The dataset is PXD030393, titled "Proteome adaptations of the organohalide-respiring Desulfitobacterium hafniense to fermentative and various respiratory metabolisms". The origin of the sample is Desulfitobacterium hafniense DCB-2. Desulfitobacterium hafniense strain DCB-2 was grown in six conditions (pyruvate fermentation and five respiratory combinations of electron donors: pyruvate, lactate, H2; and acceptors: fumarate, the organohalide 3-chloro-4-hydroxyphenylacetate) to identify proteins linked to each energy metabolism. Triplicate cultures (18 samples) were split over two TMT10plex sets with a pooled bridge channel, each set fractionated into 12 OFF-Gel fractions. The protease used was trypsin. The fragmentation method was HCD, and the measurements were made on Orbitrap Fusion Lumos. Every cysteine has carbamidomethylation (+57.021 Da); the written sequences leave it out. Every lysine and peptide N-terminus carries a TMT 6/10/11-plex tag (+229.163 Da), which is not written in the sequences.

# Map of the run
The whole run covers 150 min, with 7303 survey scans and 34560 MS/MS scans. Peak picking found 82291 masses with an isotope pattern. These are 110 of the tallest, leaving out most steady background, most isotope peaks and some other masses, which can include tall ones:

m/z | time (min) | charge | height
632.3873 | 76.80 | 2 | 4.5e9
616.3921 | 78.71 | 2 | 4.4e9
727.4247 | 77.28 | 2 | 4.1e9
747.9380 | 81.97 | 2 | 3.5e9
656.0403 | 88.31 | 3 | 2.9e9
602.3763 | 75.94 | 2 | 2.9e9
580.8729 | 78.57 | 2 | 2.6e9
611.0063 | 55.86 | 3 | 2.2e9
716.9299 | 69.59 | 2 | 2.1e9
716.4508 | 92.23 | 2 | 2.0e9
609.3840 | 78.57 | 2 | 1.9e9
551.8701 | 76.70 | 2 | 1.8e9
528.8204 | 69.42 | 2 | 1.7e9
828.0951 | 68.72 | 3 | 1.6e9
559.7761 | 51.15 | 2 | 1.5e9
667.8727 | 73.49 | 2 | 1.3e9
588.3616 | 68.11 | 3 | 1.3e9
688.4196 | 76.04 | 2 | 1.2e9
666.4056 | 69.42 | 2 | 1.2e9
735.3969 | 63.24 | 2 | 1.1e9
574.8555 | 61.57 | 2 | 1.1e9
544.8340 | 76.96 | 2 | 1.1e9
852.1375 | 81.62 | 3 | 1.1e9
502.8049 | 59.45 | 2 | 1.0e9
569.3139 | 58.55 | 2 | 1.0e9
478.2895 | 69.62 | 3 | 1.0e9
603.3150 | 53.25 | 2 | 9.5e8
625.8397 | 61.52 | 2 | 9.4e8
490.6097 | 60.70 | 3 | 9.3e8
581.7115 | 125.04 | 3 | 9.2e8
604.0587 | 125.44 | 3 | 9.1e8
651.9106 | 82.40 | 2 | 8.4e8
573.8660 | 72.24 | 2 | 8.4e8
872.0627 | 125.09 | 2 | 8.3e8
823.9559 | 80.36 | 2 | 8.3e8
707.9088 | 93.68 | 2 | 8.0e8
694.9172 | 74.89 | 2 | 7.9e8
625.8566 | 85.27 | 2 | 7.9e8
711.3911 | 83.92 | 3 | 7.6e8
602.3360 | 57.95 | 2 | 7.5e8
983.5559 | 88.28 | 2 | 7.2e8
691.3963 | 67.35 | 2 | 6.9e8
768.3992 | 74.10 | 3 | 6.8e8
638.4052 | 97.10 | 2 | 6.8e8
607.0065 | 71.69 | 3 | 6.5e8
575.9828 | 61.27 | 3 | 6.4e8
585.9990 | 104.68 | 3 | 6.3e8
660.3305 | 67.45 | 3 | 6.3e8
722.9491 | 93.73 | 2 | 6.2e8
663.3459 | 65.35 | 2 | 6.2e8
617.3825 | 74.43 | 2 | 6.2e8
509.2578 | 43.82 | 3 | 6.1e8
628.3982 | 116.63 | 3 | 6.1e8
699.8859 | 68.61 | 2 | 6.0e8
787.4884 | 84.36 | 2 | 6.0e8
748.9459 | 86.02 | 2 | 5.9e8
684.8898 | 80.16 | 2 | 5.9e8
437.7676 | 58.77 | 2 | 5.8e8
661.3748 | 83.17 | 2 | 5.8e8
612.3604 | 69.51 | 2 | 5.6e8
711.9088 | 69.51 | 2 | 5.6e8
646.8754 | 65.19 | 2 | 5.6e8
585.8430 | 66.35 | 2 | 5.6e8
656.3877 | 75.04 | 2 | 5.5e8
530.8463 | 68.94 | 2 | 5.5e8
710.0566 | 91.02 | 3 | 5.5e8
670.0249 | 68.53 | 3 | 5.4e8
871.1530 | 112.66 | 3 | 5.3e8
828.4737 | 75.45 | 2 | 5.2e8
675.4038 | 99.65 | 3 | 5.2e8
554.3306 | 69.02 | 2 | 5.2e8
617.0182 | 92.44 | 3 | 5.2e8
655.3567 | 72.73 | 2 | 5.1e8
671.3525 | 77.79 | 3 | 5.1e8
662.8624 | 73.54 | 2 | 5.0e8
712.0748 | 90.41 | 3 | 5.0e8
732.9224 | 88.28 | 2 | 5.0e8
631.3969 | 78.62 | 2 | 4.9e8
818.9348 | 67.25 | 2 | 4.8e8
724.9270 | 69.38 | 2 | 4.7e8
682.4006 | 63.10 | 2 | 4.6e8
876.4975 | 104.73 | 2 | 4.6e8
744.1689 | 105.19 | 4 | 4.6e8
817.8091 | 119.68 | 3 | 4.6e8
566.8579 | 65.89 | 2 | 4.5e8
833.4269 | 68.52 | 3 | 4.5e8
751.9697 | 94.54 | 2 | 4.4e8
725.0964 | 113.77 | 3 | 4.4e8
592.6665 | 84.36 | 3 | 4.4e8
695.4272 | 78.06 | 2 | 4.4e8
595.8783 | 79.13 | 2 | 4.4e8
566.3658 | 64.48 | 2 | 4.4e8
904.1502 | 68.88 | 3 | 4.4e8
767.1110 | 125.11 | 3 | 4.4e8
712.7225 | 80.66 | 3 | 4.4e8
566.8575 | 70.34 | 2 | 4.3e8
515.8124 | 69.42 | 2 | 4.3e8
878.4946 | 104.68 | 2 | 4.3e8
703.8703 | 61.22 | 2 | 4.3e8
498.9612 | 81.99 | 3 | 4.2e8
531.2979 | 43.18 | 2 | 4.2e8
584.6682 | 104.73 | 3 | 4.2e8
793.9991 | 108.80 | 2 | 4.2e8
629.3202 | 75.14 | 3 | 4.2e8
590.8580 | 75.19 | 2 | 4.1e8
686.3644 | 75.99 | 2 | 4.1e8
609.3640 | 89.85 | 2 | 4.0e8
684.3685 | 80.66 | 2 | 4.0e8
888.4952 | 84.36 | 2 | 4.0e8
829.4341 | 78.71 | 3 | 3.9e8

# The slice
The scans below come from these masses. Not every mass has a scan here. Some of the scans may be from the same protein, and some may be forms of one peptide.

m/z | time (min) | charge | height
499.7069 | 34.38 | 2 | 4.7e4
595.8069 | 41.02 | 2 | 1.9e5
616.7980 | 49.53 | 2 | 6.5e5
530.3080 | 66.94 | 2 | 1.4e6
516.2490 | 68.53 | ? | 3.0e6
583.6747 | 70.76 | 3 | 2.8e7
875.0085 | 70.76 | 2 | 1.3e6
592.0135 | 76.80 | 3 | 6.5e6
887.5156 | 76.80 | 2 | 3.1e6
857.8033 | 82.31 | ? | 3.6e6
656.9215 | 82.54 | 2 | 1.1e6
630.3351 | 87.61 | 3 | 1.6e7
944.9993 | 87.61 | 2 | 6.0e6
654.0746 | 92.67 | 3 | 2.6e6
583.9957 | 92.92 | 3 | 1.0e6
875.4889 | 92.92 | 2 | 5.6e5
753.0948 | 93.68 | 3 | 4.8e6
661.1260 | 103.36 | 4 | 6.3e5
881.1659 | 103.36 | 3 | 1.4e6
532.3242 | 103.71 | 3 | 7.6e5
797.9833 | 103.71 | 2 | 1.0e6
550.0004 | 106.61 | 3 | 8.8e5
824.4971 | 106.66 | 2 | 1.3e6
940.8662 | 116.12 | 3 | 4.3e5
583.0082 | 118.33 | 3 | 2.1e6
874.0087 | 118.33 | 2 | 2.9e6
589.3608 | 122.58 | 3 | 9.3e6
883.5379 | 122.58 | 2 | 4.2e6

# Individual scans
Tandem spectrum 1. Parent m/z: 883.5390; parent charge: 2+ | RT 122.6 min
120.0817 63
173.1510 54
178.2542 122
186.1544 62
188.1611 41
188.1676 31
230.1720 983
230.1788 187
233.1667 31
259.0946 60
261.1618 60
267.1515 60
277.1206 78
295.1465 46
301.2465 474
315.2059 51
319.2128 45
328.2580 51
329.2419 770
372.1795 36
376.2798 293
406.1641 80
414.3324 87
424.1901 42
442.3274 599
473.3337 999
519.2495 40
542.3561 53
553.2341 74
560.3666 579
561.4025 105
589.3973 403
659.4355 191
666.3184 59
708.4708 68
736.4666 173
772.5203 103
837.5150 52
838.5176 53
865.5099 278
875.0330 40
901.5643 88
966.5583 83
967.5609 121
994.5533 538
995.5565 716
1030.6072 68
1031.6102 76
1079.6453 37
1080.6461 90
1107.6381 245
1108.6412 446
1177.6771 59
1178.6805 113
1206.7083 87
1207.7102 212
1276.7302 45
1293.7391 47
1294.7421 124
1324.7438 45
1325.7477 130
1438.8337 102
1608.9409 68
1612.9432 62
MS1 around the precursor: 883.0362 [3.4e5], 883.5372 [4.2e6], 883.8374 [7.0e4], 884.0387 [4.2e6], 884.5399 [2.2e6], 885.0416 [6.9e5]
Peptide candidates:
1. VIFFEELVSPK (very high)
Source protein: Periplasmic solute binding protein (Dhaf_0042, B8FY06)
Ions assigned:
* 376.2798 = y1
* 473.3337 = y2
* 560.3666 = y3
* 659.4355 = y4
* 772.5203 = y5
* 901.5643 = y6
* 1030.6072 = y7
* 1177.6771 = y8
* 1324.7438 = y9
* 329.2419 = b1
* 442.3274 = b2
* 589.3973 = b3
* 736.4666 = b4
* 865.5099 = b5
* 994.5533 = b6
* 1107.6381 = b7
* 1206.7083 = b8
* 1293.7391 = b9
* 542.3561 = y3-H2O
* 301.2465 = a1
* 414.3324 = a2
* 561.4025 = a3
* 708.4708 = a4
* 837.5150 = a5
* 966.5583 = a6
* 1079.6453 = a7
* 233.1667 = internal IF-CO
* 259.0946 = internal EE
* 261.1618 = internal IF
* 267.1515 = internal FF-CO
* 277.1206 = internal FE
* 295.1465 = internal FF
* 372.1795 = internal EEL
* 406.1641 = internal FEE
* 424.1901 = internal FFE
* 519.2495 = internal FEEL
* 553.2341 = internal FFEE
* 120.0817 = imm(F)
* 230.1720 = cleaved tag
* 838.5176 = a5 iso1
* 1031.6102 = y7 iso1

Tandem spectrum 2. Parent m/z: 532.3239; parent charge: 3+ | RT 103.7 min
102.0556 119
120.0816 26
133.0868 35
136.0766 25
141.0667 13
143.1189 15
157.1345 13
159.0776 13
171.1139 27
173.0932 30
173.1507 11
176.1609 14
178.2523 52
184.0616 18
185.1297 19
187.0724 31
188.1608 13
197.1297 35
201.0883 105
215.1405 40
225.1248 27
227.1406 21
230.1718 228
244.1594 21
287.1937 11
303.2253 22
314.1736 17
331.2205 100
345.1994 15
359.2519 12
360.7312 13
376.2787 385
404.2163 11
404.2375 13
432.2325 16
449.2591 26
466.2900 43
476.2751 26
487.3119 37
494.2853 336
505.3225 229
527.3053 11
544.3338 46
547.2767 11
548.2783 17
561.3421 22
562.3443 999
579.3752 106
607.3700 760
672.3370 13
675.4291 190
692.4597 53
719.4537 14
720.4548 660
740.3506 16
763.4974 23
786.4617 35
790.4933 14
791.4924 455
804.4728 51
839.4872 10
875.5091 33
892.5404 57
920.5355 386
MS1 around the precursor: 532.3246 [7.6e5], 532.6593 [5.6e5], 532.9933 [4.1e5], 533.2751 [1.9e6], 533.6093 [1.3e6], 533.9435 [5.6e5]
Peptide candidates:
1. TYLLAELGEK (very high)
Source protein: Putative ATPase (Dhaf_0125, B8FZB1)
Ions assigned:
* 376.2787 = y1
* 505.3225 = y2
* 562.3443 = y3
* 675.4291 = y4
* 804.4728 = y5
* 875.5091 = y6
* 331.2205 = b1
* 494.2853 = b2
* 607.3700 = b3
* 720.4548 = b4
* 791.4924 = b5
* 920.5355 = b6
* 359.2519 = y1-NH3
* 487.3119 = y2-H2O
* 244.1594 = y2-H2O++
* 544.3338 = y3-H2O
* 786.4617 = y5-H2O
* 476.2751 = b2-H2O
* 303.2253 = a1
* 466.2900 = a2
* 579.3752 = a3
* 692.4597 = a4
* 763.4974 = a5
* 892.5404 = a6
* 143.1189 = internal LG-CO
* 157.1345 = internal LA-CO
* 159.0776 = internal GE-CO
* 171.1139 = internal LG
* 173.0932 = internal AE-CO
* 185.1297 = internal LA
* 187.0724 = internal GE
* 201.0883 = internal AE
* 314.1736 = internal LAE
* 102.0556 = imm(E)
* 136.0766 = imm(Y)
* 230.1718 = cleaved tag

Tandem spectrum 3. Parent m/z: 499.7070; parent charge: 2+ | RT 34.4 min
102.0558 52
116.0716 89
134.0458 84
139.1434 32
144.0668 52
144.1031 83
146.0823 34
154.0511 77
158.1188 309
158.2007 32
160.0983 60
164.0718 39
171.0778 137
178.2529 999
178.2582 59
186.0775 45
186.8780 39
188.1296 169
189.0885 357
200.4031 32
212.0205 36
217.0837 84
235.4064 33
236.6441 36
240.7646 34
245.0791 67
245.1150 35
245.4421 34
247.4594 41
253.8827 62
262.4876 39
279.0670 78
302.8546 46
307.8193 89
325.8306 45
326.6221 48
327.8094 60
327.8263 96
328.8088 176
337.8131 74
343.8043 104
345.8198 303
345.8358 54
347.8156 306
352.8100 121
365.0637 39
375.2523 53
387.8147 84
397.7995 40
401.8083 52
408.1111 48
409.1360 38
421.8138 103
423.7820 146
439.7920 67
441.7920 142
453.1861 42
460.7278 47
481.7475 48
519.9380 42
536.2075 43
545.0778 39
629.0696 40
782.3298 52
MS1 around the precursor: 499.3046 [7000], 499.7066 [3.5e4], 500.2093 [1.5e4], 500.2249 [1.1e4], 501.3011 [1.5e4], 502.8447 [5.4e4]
Peptide candidates: not identified

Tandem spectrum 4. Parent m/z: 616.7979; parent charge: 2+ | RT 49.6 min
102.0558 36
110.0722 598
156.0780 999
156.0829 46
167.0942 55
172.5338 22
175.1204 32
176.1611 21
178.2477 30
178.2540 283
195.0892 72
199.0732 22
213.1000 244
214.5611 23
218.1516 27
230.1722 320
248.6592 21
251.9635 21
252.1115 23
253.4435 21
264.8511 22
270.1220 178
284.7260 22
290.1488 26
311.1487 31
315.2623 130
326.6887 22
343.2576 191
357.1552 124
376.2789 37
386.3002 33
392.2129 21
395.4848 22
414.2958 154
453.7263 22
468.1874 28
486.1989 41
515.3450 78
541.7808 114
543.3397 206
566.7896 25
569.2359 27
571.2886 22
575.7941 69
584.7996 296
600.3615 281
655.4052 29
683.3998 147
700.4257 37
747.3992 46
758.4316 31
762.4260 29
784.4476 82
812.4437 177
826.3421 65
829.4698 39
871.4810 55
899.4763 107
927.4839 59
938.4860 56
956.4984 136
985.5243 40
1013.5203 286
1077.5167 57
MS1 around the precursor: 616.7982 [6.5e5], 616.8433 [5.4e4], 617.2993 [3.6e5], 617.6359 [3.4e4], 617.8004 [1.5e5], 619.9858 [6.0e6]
Peptide candidates: not identified

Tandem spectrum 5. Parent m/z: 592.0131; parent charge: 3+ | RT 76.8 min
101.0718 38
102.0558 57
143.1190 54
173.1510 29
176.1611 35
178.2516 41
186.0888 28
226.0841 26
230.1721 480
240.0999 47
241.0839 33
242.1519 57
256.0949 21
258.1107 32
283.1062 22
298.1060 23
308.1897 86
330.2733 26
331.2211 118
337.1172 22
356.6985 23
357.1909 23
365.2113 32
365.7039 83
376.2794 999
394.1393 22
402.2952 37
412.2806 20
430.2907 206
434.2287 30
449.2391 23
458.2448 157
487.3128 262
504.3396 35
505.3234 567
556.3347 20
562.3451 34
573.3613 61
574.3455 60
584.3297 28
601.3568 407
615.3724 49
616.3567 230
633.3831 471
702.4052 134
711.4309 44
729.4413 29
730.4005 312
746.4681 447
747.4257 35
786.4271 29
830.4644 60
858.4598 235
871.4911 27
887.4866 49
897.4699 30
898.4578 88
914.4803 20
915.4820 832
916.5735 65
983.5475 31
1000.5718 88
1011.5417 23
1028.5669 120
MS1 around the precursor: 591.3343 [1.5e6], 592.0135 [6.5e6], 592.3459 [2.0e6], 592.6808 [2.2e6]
Peptide candidates:
1. TVGNEQGILQEK (very high)
Source protein: AAA ATPase (Dhaf_2042, B8FRU1)
Ions assigned:
* 376.2794 = y1
* 505.3234 = y2
* 633.3831 = y3
* 746.4681 = y4
* 916.5735 = y6
* 331.2211 = b1
* 430.2907 = b2
* 487.3128 = b3
* 601.3568 = b4
* 730.4005 = b5
* 858.4598 = b6
* 915.4820 = b7
* 1028.5669 = b8
* 615.3724 = y3-H2O
* 616.3567 = y3-NH3
* 308.1897 = y3-H2O++
* 729.4413 = y4-NH3
* 412.2806 = b2-H2O
* 584.3297 = b4-NH3
* 897.4699 = b7-H2O
* 898.4578 = b7-NH3
* 1011.5417 = b8-NH3
* 402.2952 = a2
* 573.3613 = a4
* 702.4052 = a5
* 830.4644 = a6
* 887.4866 = a7
* 1000.5718 = a8
* 186.0888 = internal QG
* 240.0999 = internal EQ-H2O
* 242.1519 = internal LQ
* 258.1107 = internal EQ
* 101.0718 = imm(Q)
* 102.0558 = imm(E)
* 230.1721 = cleaved tag

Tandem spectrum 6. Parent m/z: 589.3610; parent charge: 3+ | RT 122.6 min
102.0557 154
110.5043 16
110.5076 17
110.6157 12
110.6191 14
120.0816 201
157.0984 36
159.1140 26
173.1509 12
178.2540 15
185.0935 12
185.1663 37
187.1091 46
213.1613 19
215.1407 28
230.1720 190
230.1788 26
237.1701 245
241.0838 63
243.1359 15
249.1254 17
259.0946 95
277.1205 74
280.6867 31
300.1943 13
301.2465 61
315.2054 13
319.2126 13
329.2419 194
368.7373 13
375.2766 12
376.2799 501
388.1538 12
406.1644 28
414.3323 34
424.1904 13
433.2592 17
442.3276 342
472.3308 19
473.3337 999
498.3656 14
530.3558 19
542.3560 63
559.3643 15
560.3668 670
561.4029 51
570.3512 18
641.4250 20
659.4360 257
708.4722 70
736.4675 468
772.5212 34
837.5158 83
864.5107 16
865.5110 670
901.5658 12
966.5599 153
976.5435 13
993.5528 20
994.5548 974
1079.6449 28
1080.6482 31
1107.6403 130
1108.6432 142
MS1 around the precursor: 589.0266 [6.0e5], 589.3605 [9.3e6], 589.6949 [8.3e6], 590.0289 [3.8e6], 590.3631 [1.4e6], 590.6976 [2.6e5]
The same neutral mass as scan 1, at another charge and at about the same time. Recurring here: that scan's b6, b7, y1, y2, y3, y4, y5 and y6.
Peptide candidates:
1. VIFFEELVSPK (very high)
Source protein: Periplasmic solute binding protein (Dhaf_0042, B8FY06)
Ions assigned:
* 376.2799 = y1
* 473.3337 = y2
* 237.1701 = y2++
* 560.3668 = y3
* 280.6867 = y3++
* 659.4360 = y4
* 772.5212 = y5
* 901.5658 = y6
* 329.2419 = b1
* 442.3276 = b2
* 736.4675 = b4
* 865.5110 = b5
* 994.5548 = b6
* 1107.6403 = b7
* 542.3560 = y3-H2O
* 641.4250 = y4-H2O
* 976.5435 = b6-H2O
* 301.2465 = a1
* 414.3323 = a2
* 561.4029 = a3
* 708.4722 = a4
* 837.5158 = a5
* 966.5599 = a6
* 1079.6449 = a7
* 157.0984 = internal SP-CO
* 159.1140 = internal VS-CO
* 185.0935 = internal SP
* 185.1663 = internal LV-CO
* 187.1091 = internal VS
* 213.1613 = internal LV
* 215.1407 = internal EL-CO
* 241.0838 = internal EE-H2O
* 243.1359 = internal EL
* 249.1254 = internal FE-CO
* 259.0946 = internal EE
* 277.1205 = internal FE
* 300.1943 = internal LVS
* 388.1538 = internal FEE-H2O
* 406.1644 = internal FEE
* 424.1904 = internal FFE
* 102.0557 = imm(E)
* 120.0816 = imm(F)
* 230.1720 = cleaved tag
* 1080.6482 = a7 iso1
* 1108.6432 = b7 iso1

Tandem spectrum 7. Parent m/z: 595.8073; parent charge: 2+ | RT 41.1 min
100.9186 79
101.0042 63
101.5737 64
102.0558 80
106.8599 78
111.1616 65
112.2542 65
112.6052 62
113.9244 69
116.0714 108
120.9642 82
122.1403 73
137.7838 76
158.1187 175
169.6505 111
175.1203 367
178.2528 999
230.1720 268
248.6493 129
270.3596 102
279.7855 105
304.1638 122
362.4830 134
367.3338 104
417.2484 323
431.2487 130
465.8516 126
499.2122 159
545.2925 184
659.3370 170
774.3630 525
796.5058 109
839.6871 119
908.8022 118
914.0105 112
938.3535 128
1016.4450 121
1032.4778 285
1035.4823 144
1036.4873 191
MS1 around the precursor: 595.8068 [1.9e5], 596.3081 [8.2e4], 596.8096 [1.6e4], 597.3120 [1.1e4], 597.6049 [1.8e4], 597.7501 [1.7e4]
Peptide candidates:
1. SGGNNDIER (very high)
Source protein: L-threonine dehydratase (ilvA, B8FYH6)
Ions assigned:
* 175.1203 = y1
* 304.1638 = y2
* 417.2484 = y3
* 431.2487 = b3
* 545.2925 = b4
* 659.3370 = b5
* 774.3630 = b6
* 102.0558 = imm(E)
* 230.1720 = cleaved tag

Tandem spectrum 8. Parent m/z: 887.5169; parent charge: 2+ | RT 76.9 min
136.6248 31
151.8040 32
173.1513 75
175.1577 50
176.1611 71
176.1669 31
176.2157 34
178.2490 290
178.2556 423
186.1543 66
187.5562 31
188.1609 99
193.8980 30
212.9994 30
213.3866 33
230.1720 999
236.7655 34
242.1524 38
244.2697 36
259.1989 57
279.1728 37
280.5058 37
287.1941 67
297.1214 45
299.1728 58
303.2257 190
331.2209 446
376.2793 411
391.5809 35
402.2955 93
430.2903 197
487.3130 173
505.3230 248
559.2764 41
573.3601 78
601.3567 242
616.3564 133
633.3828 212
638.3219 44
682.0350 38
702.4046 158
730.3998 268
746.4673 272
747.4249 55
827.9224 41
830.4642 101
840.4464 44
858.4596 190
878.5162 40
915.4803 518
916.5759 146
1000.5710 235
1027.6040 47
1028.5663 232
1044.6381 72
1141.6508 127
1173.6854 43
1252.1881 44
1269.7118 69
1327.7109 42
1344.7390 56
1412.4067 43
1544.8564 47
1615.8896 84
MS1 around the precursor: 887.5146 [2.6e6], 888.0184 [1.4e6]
The same neutral mass as scan 5, at another charge and at about the same time. The peaks in common include that scan's b6, b7, b8, y1, y2, y3, y4 and y6.
Peptide candidates:
1. TVGNEQGILQEK (very high)
Source protein: AAA ATPase (Dhaf_2042, B8FRU1)
Ions assigned:
* 376.2793 = y1
* 505.3230 = y2
* 633.3828 = y3
* 746.4673 = y4
* 916.5759 = y6
* 1044.6381 = y7
* 1173.6854 = y8
* 1344.7390 = y10
* 331.2209 = b1
* 430.2903 = b2
* 487.3130 = b3
* 601.3567 = b4
* 730.3998 = b5
* 858.4596 = b6
* 915.4803 = b7
* 1028.5663 = b8
* 1141.6508 = b9
* 1269.7118 = b10
* 616.3564 = y3-NH3
* 1027.6040 = y7-NH3
* 1327.7109 = y10-NH3
* 840.4464 = b6-H2O
* 303.2257 = a1
* 402.2955 = a2
* 573.3601 = a4
* 702.4046 = a5
* 830.4642 = a6
* 1000.5710 = a8
* 878.5162 = parent-H2O++
* 242.1524 = internal LQ
* 299.1728 = internal QGI
* 230.1720 = cleaved tag

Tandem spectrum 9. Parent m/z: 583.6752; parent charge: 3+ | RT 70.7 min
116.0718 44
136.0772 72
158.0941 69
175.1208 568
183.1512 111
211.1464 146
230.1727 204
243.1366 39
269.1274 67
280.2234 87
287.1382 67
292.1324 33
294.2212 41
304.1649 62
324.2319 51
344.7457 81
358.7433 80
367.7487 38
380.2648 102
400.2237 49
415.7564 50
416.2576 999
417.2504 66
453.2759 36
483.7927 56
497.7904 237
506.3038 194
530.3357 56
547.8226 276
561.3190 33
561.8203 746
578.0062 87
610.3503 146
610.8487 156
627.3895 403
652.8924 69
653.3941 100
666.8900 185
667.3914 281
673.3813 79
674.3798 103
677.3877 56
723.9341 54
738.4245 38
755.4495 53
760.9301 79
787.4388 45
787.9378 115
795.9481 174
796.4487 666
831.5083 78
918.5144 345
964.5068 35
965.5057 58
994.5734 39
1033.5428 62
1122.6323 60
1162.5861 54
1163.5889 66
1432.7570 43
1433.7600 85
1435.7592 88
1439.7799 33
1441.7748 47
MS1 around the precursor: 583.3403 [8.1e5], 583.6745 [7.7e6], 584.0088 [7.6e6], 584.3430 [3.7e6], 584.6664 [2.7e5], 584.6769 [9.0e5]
Peptide candidates:
1. KEDYQPLIER (very high)
Source protein: L-threonine dehydratase (ilvA, B8FYH6)
Ions assigned:
* 175.1208 = y1
* 304.1649 = y2
* 417.2504 = y3
* 530.3357 = y4
* 627.3895 = y5
* 755.4495 = y6
* 918.5144 = y7
* 1033.5428 = y8
* 1162.5861 = y9
* 294.2212 = b1++
* 358.7433 = b2++
* 831.5083 = b3
* 416.2576 = b3++
* 994.5734 = b4
* 497.7904 = b4++
* 1122.6323 = b5
* 561.8203 = b5++
* 610.3503 = b6++
* 666.8900 = b7++
* 158.0941 = y1-NH3
* 287.1382 = y2-NH3
* 400.2237 = y3-NH3
* 738.4245 = y6-NH3
* 578.0062 = parent-NH3+++
* 183.1512 = internal PL-CO
* 211.1464 = internal PL
* 243.1366 = internal IE
* 292.1324 = internal YQ
* 324.2319 = internal PLI
* 453.2759 = internal PLIE
* 136.0772 = imm(Y)
* 230.1727 = cleaved tag
* 610.8487 = b6++ iso1
* 667.3914 = b7++ iso1
* 1163.5889 = y9 iso1

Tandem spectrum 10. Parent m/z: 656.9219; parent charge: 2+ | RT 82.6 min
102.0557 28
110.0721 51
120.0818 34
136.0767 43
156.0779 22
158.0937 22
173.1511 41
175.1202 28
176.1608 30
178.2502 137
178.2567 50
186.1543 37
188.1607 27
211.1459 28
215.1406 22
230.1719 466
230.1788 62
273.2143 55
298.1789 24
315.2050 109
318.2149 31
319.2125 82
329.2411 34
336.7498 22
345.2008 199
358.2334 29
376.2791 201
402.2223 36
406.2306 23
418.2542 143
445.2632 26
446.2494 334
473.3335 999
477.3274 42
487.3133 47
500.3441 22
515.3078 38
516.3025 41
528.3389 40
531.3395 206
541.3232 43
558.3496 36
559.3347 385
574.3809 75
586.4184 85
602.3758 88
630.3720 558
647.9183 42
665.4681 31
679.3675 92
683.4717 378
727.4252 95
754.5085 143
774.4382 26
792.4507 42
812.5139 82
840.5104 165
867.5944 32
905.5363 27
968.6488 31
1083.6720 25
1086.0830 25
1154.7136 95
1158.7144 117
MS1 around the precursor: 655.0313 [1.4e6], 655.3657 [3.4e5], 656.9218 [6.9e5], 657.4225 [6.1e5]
Peptide candidates:
1. DTLAPLPK (very high)
Source protein: Periplasmic solute binding protein (Dhaf_0042, B8FY06)
Ions assigned:
* 376.2791 = y1
* 473.3335 = y2
* 586.4184 = y3
* 683.4717 = y4
* 754.5085 = y5
* 867.5944 = y6
* 968.6488 = y7
* 345.2008 = b1
* 446.2494 = b2
* 559.3347 = b3
* 630.3720 = b4
* 727.4252 = b5
* 840.5104 = b6
* 541.3232 = b3-H2O
* 418.2542 = a2
* 531.3395 = a3
* 602.3758 = a4
* 812.5139 = a6
* 647.9183 = parent-H2O++
* 211.1459 = internal PL
* 215.1406 = internal TL
* 230.1719 = cleaved tag

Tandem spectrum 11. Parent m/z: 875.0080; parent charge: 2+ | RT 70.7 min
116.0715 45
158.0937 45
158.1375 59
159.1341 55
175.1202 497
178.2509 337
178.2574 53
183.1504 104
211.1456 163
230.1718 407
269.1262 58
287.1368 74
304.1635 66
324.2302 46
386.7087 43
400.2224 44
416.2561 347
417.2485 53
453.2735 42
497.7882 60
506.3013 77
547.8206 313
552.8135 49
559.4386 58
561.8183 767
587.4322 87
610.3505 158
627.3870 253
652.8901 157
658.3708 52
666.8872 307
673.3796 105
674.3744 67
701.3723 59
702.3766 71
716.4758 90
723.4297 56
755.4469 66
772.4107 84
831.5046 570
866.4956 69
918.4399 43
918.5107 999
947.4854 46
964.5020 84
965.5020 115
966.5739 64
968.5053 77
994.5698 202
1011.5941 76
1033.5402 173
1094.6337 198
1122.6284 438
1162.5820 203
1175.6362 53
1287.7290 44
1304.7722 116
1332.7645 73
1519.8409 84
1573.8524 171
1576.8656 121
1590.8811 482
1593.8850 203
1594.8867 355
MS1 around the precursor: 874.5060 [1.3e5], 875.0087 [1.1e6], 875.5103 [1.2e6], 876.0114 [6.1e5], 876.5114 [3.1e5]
The same neutral mass as scan 9, at another charge and at about the same time. Shared peaks include that scan's y1, y2, y3, y5, y6, y7, y8 and y9.
Peptide candidates:
1. KEDYQPLIER (very high)
Source protein: L-threonine dehydratase (ilvA, B8FYH6)
Ions assigned:
* 175.1202 = y1
* 304.1635 = y2
* 417.2485 = y3
* 627.3870 = y5
* 755.4469 = y6
* 918.5107 = y7
* 1033.5402 = y8
* 1162.5820 = y9
* 587.4322 = b1
* 716.4758 = b2
* 831.5046 = b3
* 994.5698 = b4
* 1122.6284 = b5
* 561.8183 = b5++
* 610.3505 = b6++
* 1332.7645 = b7
* 666.8872 = b7++
* 723.4297 = b8++
* 158.0937 = y1-NH3
* 287.1368 = y2-NH3
* 400.2224 = y3-NH3
* 552.8135 = b5-H2O++
* 658.3708 = b7-NH3++
* 559.4386 = a1
* 966.5739 = a4
* 1094.6337 = a5
* 1304.7722 = a7
* 866.4956 = parent-NH3++
* 183.1504 = internal PL-CO
* 211.1456 = internal PL
* 324.2302 = internal PLI
* 453.2735 = internal PLIE
* 230.1718 = cleaved tag

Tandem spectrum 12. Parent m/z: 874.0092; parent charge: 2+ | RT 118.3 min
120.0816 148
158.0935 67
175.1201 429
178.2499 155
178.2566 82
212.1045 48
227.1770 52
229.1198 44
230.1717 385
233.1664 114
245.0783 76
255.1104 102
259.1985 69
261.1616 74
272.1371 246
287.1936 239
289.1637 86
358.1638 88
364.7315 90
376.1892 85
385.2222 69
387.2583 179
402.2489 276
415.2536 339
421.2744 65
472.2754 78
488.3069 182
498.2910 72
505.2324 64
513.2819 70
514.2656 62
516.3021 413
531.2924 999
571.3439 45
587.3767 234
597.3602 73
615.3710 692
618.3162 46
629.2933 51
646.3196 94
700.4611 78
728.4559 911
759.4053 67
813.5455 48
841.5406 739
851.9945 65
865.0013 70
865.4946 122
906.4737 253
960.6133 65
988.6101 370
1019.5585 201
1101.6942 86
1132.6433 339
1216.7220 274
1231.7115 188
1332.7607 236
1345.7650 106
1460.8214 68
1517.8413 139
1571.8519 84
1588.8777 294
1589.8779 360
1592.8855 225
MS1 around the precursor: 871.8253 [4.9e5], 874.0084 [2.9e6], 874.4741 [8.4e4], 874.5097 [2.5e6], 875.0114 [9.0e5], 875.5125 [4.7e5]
Peptide candidates:
1. GQTVLLFIDEINR (very high)
Source protein: AAA ATPase (Dhaf_2042, B8FRU1)
Ions assigned:
* 175.1201 = y1
* 289.1637 = y2
* 402.2489 = y3
* 531.2924 = y4
* 646.3196 = y5
* 759.4053 = y6
* 906.4737 = y7
* 1019.5585 = y8
* 1132.6433 = y9
* 1231.7115 = y10
* 1332.7607 = y11
* 1460.8214 = y12
* 287.1936 = b1
* 415.2536 = b2
* 516.3021 = b3
* 615.3710 = b4
* 728.4559 = b5
* 841.5406 = b6
* 988.6101 = b7
* 1101.6942 = b8
* 1216.7220 = b9
* 1345.7650 = b10
* 158.0935 = y1-NH3
* 272.1371 = y2-NH3
* 385.2222 = y3-NH3
* 513.2819 = y4-H2O
* 514.2656 = y4-NH3
* 629.2933 = y5-NH3
* 498.2910 = b3-H2O
* 597.3602 = b4-H2O
* 259.1985 = a1
* 387.2583 = a2
* 488.3069 = a3
* 587.3767 = a4
* 700.4611 = a5
* 813.5455 = a6
* 960.6133 = a7
* 865.0013 = parent-H2O++
* 865.4946 = parent-NH3++
* 227.1770 = internal LL
* 229.1198 = internal ID
* 233.1664 = internal LF-CO
* 245.0783 = internal DE
* 261.1616 = internal LF
* 358.1638 = internal IDE
* 376.1892 = internal FID
* 505.2324 = internal FIDE
* 120.0816 = imm(F)
* 230.1717 = cleaved tag

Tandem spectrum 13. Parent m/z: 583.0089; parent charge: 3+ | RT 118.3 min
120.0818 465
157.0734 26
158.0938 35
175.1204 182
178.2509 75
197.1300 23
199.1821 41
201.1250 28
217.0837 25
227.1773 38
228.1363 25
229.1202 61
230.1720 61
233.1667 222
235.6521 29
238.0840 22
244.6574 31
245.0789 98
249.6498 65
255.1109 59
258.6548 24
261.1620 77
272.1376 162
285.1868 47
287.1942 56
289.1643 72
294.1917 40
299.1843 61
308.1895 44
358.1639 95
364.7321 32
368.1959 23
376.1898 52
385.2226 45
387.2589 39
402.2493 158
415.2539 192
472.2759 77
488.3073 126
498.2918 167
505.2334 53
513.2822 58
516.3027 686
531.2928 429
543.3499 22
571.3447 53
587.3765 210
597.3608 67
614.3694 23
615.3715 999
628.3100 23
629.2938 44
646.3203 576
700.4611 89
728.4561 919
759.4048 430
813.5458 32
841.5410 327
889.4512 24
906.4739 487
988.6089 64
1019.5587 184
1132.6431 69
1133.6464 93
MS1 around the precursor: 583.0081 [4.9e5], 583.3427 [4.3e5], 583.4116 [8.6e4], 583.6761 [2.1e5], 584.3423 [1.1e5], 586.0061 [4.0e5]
The same neutral mass as scan 12, at another charge and at about the same time. Recurring here: scan 12's y2, y3, y4, y5, y6, y7, y8 and y9.
Peptide candidates:
1. GQTVLLFIDEINR (very high)
Source protein: AAA ATPase (Dhaf_2042, B8FRU1)
Ions assigned:
* 175.1204 = y1
* 289.1643 = y2
* 402.2493 = y3
* 531.2928 = y4
* 646.3203 = y5
* 759.4048 = y6
* 906.4739 = y7
* 1019.5587 = y8
* 1132.6431 = y9
* 287.1942 = b1
* 415.2539 = b2
* 516.3027 = b3
* 615.3715 = b4
* 728.4561 = b5
* 841.5410 = b6
* 988.6089 = b7
* 158.0938 = y1-NH3
* 272.1376 = y2-NH3
* 385.2226 = y3-NH3
* 513.2822 = y4-H2O
* 628.3100 = y5-H2O
* 629.2938 = y5-NH3
* 889.4512 = y7-NH3
* 498.2918 = b3-H2O
* 597.3608 = b4-H2O
* 387.2589 = a2
* 488.3073 = a3
* 587.3765 = a4
* 700.4611 = a5
* 813.5458 = a6
* 199.1821 = internal LL-CO
* 201.1250 = internal TV
* 217.0837 = internal DE-CO
* 227.1773 = internal LL
* 228.1363 = internal IN
* 229.1202 = internal ID
* 233.1667 = internal LF-CO
* 245.0789 = internal DE
* 261.1620 = internal LF
* 358.1639 = internal IDE
* 376.1898 = internal FID
* 505.2334 = internal FIDE
* 120.0818 = imm(F)
* 230.1720 = cleaved tag
* 1133.6464 = y9 iso1

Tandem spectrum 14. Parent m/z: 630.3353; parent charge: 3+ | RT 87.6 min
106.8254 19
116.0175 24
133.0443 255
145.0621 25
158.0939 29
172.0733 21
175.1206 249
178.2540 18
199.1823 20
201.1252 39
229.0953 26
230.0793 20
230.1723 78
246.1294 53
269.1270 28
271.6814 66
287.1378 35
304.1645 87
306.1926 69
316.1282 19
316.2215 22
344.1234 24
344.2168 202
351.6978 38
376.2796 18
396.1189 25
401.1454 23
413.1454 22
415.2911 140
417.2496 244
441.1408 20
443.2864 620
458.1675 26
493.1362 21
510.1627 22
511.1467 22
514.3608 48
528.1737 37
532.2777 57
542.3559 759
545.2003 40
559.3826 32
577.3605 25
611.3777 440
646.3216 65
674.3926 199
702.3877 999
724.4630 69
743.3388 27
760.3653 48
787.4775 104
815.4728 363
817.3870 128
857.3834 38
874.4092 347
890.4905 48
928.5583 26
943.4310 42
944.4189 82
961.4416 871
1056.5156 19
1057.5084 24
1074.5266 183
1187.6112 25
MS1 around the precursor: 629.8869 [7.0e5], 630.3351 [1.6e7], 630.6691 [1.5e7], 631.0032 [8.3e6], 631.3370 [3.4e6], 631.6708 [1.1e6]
Compared with scan 7, the neutral mass is about 698.38 Da heavier. Recurring here: scan 7's y1, y2 and y3.
Peptide candidates:
1. NVVCIISGGNNDIER (very high)
Source protein: L-threonine dehydratase (ilvA, B8FYH6)
Ions assigned:
* 175.1206 = y1
* 304.1645 = y2
* 417.2496 = y3
* 532.2777 = y4
* 646.3216 = y5
* 760.3653 = y6
* 817.3870 = y7
* 874.4092 = y8
* 961.4416 = y9
* 1074.5266 = y10
* 1187.6112 = y11
* 344.2168 = b1
* 443.2864 = b2
* 542.3559 = b3
* 702.3877 = b4
* 815.4728 = b5
* 928.5583 = b6
* 158.0939 = y1-NH3
* 287.1378 = y2-NH3
* 743.3388 = y6-NH3
* 857.3834 = y8-NH3
* 943.4310 = y9-H2O
* 944.4189 = y9-NH3
* 1056.5156 = y10-H2O
* 1057.5084 = y10-NH3
* 316.2215 = a1
* 415.2911 = a2
* 514.3608 = a3
* 674.3926 = a4
* 787.4775 = a5
* 145.0621 = internal SG
* 172.0733 = internal GN
* 201.1252 = internal IS
* 229.0953 = internal NN
* 230.0793 = internal ND
* 316.1282 = internal SGGN
* 344.1234 = internal NND
* 401.1454 = internal GNND
* 133.0443 = imm(C(cam))
* 230.1723 = cleaved tag

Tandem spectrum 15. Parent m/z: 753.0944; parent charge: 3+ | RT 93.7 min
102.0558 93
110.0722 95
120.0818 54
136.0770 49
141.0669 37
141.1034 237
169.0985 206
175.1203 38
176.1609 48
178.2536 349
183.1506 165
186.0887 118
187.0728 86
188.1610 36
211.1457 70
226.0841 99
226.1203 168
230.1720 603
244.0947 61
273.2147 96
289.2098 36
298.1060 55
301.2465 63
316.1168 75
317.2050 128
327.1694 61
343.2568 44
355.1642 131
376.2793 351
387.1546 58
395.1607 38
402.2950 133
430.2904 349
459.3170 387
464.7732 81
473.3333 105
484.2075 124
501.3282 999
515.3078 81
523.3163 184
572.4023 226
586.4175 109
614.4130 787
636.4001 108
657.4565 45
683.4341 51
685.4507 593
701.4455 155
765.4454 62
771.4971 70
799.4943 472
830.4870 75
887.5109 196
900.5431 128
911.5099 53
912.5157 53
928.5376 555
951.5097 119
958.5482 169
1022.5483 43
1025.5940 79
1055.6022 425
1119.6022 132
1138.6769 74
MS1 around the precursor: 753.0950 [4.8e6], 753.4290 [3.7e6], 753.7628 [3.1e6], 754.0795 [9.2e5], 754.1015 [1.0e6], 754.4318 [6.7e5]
Peptide candidates:
1. SIAIANEPLPAGEEIM(+15.99)K (very high)
Source protein: PurM-like N-terminal domain-containing protein (Dhaf_3890, B8FSB8)
Ions assigned:
* 376.2793 = y1
* 523.3163 = y2
* 636.4001 = y3
* 765.4454 = y4
* 951.5097 = y6
* 1022.5483 = y7
* 1119.6022 = y8
* 317.2050 = b1
* 430.2904 = b2
* 501.3282 = b3
* 614.4130 = b4
* 685.4507 = b5
* 799.4943 = b6
* 928.5376 = b7
* 1025.5940 = b8
* 1138.6769 = b9
* 459.3170 = y2-CH4SO
* 572.4023 = y3-CH4SO
* 701.4455 = y4-CH4SO
* 830.4870 = y5-CH4SO
* 887.5109 = y6-CH4SO
* 958.5482 = y7-CH4SO
* 1055.6022 = y8-CH4SO
* 911.5099 = b7-NH3
* 289.2098 = a1
* 402.2950 = a2
* 473.3333 = a3
* 586.4175 = a4
* 657.4565 = a5
* 771.4971 = a6
* 900.5431 = a7
* 141.1034 = internal PA-CO
* 169.0985 = internal PA
* 183.1506 = internal PL-CO
* 186.0887 = internal AN
* 187.0728 = internal GE
* 211.1457 = internal PL
* 226.0841 = internal NE-H2O
* 226.1203 = internal PAG
* 244.0947 = internal NE
* 298.1060 = internal GEE-H2O
* 316.1168 = internal GEE
* 355.1642 = internal PAGE
* 387.1546 = internal AGEE
* 484.2075 = internal PAGEE
* 102.0558 = imm(E)
* 230.1720 = cleaved tag
* 912.5157 = b7-NH3 iso1

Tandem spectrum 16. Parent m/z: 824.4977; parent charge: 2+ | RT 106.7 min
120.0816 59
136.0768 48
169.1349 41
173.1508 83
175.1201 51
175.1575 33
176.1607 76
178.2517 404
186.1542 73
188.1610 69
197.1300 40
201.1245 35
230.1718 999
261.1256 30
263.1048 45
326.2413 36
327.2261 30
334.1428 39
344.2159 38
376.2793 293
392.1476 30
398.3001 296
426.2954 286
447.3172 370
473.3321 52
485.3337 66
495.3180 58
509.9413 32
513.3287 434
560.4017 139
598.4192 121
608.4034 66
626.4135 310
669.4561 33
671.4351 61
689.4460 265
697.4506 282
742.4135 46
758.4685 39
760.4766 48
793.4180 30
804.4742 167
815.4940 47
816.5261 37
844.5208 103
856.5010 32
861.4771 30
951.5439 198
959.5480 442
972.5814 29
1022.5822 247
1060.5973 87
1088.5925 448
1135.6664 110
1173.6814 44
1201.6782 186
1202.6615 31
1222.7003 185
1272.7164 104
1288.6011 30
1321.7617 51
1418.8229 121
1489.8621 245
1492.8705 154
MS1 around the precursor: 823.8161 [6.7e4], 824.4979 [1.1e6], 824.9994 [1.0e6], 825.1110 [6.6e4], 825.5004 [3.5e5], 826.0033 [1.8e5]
Peptide candidates:
1. PVSLAFDEIAK (very high)
Source protein: DNA-directed RNA polymerase subunit omega (rpoZ, B8FSC1)
Ions assigned:
* 376.2793 = y1
* 447.3172 = y2
* 560.4017 = y3
* 689.4460 = y4
* 804.4742 = y5
* 951.5439 = y6
* 1022.5822 = y7
* 1135.6664 = y8
* 1222.7003 = y9
* 1321.7617 = y10
* 327.2261 = b1
* 426.2954 = b2
* 513.3287 = b3
* 626.4135 = b4
* 697.4506 = b5
* 844.5208 = b6
* 959.5480 = b7
* 1088.5925 = b8
* 1201.6782 = b9
* 1272.7164 = b10
* 671.4351 = y4-H2O
* 495.3180 = b3-H2O
* 608.4034 = b4-H2O
* 398.3001 = a2
* 485.3337 = a3
* 598.4192 = a4
* 669.4561 = a5
* 816.5261 = a6
* 1060.5973 = a8
* 1173.6814 = a9
* 815.4940 = parent-H2O++
* 201.1245 = internal SL
* 263.1048 = internal FD
* 334.1428 = internal AFD
* 392.1476 = internal FDE
* 120.0816 = imm(F)
* 230.1718 = cleaved tag

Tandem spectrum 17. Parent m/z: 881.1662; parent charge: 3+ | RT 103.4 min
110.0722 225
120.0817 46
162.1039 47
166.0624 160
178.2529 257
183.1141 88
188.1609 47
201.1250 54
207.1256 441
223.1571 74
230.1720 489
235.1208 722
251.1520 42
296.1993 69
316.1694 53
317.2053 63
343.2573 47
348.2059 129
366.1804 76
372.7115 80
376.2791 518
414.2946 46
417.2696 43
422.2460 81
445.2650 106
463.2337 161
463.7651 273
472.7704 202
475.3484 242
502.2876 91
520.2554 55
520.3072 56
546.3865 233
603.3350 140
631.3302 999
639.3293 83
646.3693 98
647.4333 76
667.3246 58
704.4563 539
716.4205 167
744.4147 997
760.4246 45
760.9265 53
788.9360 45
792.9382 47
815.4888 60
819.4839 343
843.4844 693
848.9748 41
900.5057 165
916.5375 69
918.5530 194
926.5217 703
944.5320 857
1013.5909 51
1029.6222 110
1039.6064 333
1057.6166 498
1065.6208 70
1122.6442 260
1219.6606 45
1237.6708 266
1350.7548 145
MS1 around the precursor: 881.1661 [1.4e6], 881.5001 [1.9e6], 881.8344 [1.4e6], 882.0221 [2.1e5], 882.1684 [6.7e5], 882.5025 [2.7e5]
Peptide candidates:
1. SQGEIVTLPHIDGFVDGTAVK (very high)
Source protein: L-threonine dehydratase (ilvA, B8FYH6)
Ions assigned:
* 376.2791 = y1
* 475.3484 = y2
* 546.3865 = y3
* 647.4333 = y4
* 704.4563 = y5
* 819.4839 = y6
* 918.5530 = y7
* 1065.6208 = y8
* 1122.6442 = y9
* 1237.6708 = y10
* 1350.7548 = y11
* 792.9382 = y13++
* 317.2053 = b1
* 445.2650 = b2
* 502.2876 = b3
* 631.3302 = b4
* 744.4147 = b5
* 843.4844 = b6
* 944.5320 = b7
* 1057.6166 = b8
* 646.3693 = b10++
* 760.4246 = b12++
* 788.9360 = b13++
* 1219.6606 = y10-H2O
* 926.5217 = b7-H2O
* 1039.6064 = b8-H2O
* 417.2696 = a2
* 603.3350 = a4
* 716.4205 = a5
* 815.4888 = a6
* 916.5375 = a7
* 1029.6222 = a8
* 183.1141 = internal VT-H2O
* 201.1250 = internal VT
* 207.1256 = internal PH-CO
* 223.1571 = internal HI-CO
* 235.1208 = internal PH
* 251.1520 = internal HI
* 348.2059 = internal LPH
* 366.1804 = internal HID
* 463.2337 = internal PHID
* 520.2554 = internal PHIDG
* 667.3246 = internal PHIDGF
* 110.0722 = imm(H)
* 120.0817 = imm(F)
* 230.1720 = cleaved tag
* 760.9265 = b12++ iso1

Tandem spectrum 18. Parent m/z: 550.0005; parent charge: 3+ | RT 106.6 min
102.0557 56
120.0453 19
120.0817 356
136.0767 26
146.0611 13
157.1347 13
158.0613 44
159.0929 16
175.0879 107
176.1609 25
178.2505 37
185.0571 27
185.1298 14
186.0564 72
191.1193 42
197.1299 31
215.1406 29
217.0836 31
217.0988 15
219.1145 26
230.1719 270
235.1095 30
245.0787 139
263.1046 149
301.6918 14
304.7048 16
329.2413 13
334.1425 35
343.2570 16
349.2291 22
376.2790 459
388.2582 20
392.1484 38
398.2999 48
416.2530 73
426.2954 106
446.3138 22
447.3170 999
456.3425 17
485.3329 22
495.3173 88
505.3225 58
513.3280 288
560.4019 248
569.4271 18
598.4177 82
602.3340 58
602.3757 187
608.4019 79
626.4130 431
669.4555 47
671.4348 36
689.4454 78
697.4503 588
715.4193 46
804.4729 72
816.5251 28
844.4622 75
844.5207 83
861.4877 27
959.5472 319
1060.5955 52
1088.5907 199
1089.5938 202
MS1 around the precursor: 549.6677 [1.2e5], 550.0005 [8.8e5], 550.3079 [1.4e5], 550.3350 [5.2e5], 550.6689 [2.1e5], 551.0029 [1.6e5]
The same neutral mass as scan 16, at another charge and at about the same time. Shared peaks include that scan's b6, b7, b8, y1, y2, y3, y4 and y5.
Peptide candidates:
1. PVSLAFDEIAK (very high)
Source protein: DNA-directed RNA polymerase subunit omega (rpoZ, B8FSC1)
Ions assigned:
* 376.2790 = y1
* 447.3170 = y2
* 560.4019 = y3
* 689.4454 = y4
* 804.4729 = y5
* 426.2954 = b2
* 513.3280 = b3
* 626.4130 = b4
* 697.4503 = b5
* 844.5207 = b6
* 959.5472 = b7
* 1088.5907 = b8
* 671.4348 = y4-H2O
* 495.3173 = b3-H2O
* 608.4019 = b4-H2O
* 398.2999 = a2
* 485.3329 = a3
* 598.4177 = a4
* 669.4555 = a5
* 816.5251 = a6
* 1060.5955 = a8
* 157.1347 = internal LA-CO
* 185.1298 = internal LA
* 191.1193 = internal AF-CO
* 217.0836 = internal DE-CO
* 219.1145 = internal AF
* 235.1095 = internal FD-CO
* 245.0787 = internal DE
* 263.1046 = internal FD
* 334.1425 = internal AFD
* 392.1484 = internal FDE
* 102.0557 = imm(E)
* 120.0817 = imm(F)
* 230.1719 = cleaved tag
* 1089.5938 = b8 iso1

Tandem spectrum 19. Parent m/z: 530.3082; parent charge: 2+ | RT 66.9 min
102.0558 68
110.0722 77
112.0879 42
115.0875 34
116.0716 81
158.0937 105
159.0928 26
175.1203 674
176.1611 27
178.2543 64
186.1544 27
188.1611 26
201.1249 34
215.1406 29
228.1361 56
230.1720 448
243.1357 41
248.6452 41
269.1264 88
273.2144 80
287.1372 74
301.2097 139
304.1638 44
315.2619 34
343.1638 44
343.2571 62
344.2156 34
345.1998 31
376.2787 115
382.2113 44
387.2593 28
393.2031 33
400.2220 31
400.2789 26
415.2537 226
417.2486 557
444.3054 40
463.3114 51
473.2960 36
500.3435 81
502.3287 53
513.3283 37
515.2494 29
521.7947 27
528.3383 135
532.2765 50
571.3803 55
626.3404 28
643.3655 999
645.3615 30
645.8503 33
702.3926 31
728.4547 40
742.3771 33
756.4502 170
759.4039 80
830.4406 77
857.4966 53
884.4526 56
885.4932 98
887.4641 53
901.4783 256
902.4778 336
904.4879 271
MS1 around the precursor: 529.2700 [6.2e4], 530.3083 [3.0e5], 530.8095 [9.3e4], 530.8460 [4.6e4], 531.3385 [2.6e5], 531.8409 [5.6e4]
Peptide candidates: unknown

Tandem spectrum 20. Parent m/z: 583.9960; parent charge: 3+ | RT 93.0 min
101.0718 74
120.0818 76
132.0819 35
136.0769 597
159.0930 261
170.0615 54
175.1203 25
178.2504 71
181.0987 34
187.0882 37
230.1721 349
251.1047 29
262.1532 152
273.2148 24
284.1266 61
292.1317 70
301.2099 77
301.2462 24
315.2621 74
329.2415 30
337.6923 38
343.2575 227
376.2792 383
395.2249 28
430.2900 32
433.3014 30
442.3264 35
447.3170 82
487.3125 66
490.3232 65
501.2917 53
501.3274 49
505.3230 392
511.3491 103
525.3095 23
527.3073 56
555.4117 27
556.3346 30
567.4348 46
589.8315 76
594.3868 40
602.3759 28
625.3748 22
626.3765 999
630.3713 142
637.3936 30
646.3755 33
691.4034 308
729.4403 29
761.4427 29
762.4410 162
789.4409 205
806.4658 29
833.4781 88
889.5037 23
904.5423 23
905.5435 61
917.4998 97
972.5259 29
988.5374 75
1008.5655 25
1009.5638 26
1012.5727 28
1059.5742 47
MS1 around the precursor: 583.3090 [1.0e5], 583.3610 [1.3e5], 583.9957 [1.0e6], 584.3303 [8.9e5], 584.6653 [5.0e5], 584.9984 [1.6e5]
Peptide candidates:
1. LPADYQAAWEK (very high)
Source protein: DNA-binding ferritin-like protein (Dps family) (Dhaf_1681, B8FPR3)
Ions assigned:
* 376.2792 = y1
* 505.3230 = y2
* 691.4034 = y3
* 762.4410 = y4
* 833.4781 = y5
* 343.2575 = b1
* 511.3491 = b3
* 626.3765 = b4
* 789.4409 = b5
* 917.4998 = b6
* 988.5374 = b7
* 1059.5742 = b8
* 487.3125 = y2-H2O
* 337.6923 = y3-NH3++
* 315.2621 = a1
* 761.4427 = a5
* 889.5037 = a6
* 284.1266 = internal PAD
* 292.1317 = internal YQ
* 101.0718 = imm(Q)
* 136.0769 = imm(Y)
* 159.0930 = imm(W)
* 230.1721 = cleaved tag

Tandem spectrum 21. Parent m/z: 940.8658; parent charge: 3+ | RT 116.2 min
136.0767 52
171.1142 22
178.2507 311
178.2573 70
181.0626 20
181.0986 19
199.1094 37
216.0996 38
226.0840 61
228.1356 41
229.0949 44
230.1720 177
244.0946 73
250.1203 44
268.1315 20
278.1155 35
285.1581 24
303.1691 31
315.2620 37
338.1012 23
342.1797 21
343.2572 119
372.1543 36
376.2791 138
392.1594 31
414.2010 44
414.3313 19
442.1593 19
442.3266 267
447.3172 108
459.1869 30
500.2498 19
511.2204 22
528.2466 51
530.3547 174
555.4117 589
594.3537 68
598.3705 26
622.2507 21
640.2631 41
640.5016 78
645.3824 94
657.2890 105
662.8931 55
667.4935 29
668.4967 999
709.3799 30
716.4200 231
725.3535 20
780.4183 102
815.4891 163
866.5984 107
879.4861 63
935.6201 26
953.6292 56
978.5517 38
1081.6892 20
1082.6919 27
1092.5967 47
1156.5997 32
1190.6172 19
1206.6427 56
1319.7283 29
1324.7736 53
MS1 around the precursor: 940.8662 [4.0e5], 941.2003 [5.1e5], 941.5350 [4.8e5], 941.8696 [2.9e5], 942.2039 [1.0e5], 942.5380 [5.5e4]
Peptide candidates:
1. LVLIPTSQNEILNNYVADM(+15.99)AK (very high)
Source protein: Putative ATPase (Dhaf_0125, B8FZB1)
Ions assigned:
* 376.2791 = y1
* 447.3172 = y2
* 594.3537 = y3
* 709.3799 = y4
* 780.4183 = y5
* 879.4861 = y6
* 1156.5997 = y8
* 343.2572 = b1
* 442.3266 = b2
* 555.4117 = b3
* 668.4967 = b4
* 866.5984 = b6
* 953.6292 = b7
* 1081.6892 = b8
* 1324.7736 = b10
* 530.3547 = y3-CH4SO
* 645.3824 = y4-CH4SO
* 716.4200 = y5-CH4SO
* 815.4891 = y6-CH4SO
* 978.5517 = y7-CH4SO
* 1092.5967 = y8-CH4SO
* 1206.6427 = y9-CH4SO
* 1319.7283 = y10-CH4SO
* 935.6201 = b7-H2O
* 315.2620 = a1
* 414.3313 = a2
* 640.5016 = a4
* 171.1142 = internal VA
* 181.0986 = internal PT-H2O
* 199.1094 = internal PT
* 216.0996 = internal SQ
* 226.0840 = internal NE-H2O
* 228.1356 = internal LN
* 229.0949 = internal NN
* 244.0946 = internal NE
* 250.1203 = internal NY-CO
* 278.1155 = internal NY
* 342.1797 = internal LNN
* 372.1543 = internal QNE
* 392.1594 = internal NNY
* 414.2010 = internal PTSQ
* 459.1869 = internal SQNE
* 528.2466 = internal PTSQN
* 657.2890 = internal PTSQNE
* 136.0767 = imm(Y)
* 230.1720 = cleaved tag

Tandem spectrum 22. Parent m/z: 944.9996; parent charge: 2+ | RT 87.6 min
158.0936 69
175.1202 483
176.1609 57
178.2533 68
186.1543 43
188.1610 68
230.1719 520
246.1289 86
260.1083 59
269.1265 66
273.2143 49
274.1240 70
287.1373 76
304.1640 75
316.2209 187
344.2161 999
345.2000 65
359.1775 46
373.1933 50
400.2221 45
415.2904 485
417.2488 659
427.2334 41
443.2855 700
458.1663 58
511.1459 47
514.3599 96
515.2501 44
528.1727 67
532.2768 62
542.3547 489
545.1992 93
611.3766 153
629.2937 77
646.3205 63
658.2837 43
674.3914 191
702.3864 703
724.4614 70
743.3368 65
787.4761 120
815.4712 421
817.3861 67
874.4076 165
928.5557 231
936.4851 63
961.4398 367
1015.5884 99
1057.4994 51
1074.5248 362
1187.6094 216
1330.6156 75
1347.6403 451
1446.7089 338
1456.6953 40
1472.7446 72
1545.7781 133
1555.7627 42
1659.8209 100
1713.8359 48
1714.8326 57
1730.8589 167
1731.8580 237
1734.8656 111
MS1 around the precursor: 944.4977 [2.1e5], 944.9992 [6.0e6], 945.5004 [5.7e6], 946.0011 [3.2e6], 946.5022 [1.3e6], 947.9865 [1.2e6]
The same neutral mass as scan 14, at another charge and at about the same time. The peaks in common include scan 14's y3, y4, y5, y7, y8, y9, y10 and y11.
Peptide candidates:
1. NVVCIISGGNNDIER (very high)
Source protein: L-threonine dehydratase (ilvA, B8FYH6)
Ions assigned:
* 175.1202 = y1
* 304.1640 = y2
* 417.2488 = y3
* 532.2768 = y4
* 646.3205 = y5
* 817.3861 = y7
* 874.4076 = y8
* 961.4398 = y9
* 1074.5248 = y10
* 1187.6094 = y11
* 1347.6403 = y12
* 1446.7089 = y13
* 1545.7781 = y14
* 344.2161 = b1
* 443.2855 = b2
* 542.3547 = b3
* 702.3864 = b4
* 815.4712 = b5
* 928.5557 = b6
* 1015.5884 = b7
* 1472.7446 = b12
* 158.0936 = y1-NH3
* 287.1373 = y2-NH3
* 400.2221 = y3-NH3
* 515.2501 = y4-NH3
* 629.2937 = y5-NH3
* 743.3368 = y6-NH3
* 1057.4994 = y10-NH3
* 1330.6156 = y12-NH3
* 316.2209 = a1
* 415.2904 = a2
* 514.3599 = a3
* 674.3914 = a4
* 787.4761 = a5
* 936.4851 = parent-NH3++
* 246.1289 = internal CI-CO
* 260.1083 = internal VC
* 274.1240 = internal CI
* 359.1775 = internal VVC
* 373.1933 = internal VCI
* 230.1719 = cleaved tag

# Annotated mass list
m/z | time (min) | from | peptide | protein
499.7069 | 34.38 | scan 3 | unknown | -
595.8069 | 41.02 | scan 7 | SGGNNDIER | ilvA
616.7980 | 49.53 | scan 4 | unknown | -
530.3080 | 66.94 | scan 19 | unknown | -
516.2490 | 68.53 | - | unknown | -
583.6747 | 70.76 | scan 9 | KEDYQPLIER | ilvA
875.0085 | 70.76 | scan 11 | KEDYQPLIER | ilvA
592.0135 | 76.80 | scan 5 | TVGNEQGILQEK | AAA ATPase (B8FRU1)
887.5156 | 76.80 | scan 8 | TVGNEQGILQEK | AAA ATPase (B8FRU1)
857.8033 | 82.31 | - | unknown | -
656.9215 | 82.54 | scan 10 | DTLAPLPK | Periplasmic solute binding protein (B8FY06)
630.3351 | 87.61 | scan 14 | NVVCIISGGNNDIER | ilvA
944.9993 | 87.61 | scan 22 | NVVCIISGGNNDIER | ilvA
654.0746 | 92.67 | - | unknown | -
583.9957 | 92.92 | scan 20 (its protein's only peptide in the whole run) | LPADYQAAWEK | DNA-binding ferritin-like protein (Dps family) (B8FPR3) (rests on one peptide)
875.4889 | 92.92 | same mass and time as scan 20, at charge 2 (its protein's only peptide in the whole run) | LPADYQAAWEK | DNA-binding ferritin-like protein (Dps family) (B8FPR3) (rests on one peptide)
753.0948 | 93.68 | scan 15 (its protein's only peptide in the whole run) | SIAIANEPLPAGEEIM(+15.99)K | PurM-like N-terminal domain-containing protein (B8FSB8) (rests on one peptide)
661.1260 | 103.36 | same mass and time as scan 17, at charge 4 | SQGEIVTLPHIDGFVDGTAVK | ilvA
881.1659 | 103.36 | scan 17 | SQGEIVTLPHIDGFVDGTAVK | ilvA
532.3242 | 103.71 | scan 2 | TYLLAELGEK | Putative ATPase (B8FZB1)
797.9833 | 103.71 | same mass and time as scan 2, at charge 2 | TYLLAELGEK | Putative ATPase (B8FZB1)
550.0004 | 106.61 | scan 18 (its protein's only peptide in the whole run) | PVSLAFDEIAK | rpoZ (rests on one peptide)
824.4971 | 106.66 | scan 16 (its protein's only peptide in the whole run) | PVSLAFDEIAK | rpoZ (rests on one peptide)
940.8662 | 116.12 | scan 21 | LVLIPTSQNEILNNYVADM(+15.99)AK | Putative ATPase (B8FZB1)
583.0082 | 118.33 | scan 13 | GQTVLLFIDEINR | AAA ATPase (B8FRU1)
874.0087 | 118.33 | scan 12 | GQTVLLFIDEINR | AAA ATPase (B8FRU1)
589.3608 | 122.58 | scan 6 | VIFFEELVSPK | Periplasmic solute binding protein (B8FY06)
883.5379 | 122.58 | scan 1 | VIFFEELVSPK | Periplasmic solute binding protein (B8FY06)

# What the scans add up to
- Scans 1, 6 and 10: 2 peptides of Periplasmic solute binding protein (Dhaf_0042, B8FY06). These scans cover residues 214-221 and 273-283 of its 332 residues.
- Scans 2 and 21: 2 peptides of Putative ATPase (Dhaf_0125, B8FZB1). These scans cover residues 36-45 and 213-233 of its 433 residues.
- Scans 5, 8, 12 and 13: 2 peptides of AAA ATPase (Dhaf_2042, B8FRU1). These scans cover residues 85-96 and 117-129 of its 396 residues.
- Scans 7, 9, 11, 14, 17 and 22: 4 peptides of L-threonine dehydratase (ilvA, B8FYH6). These scans cover residues 220-240, 302-316 and 384-393 of its 415 residues.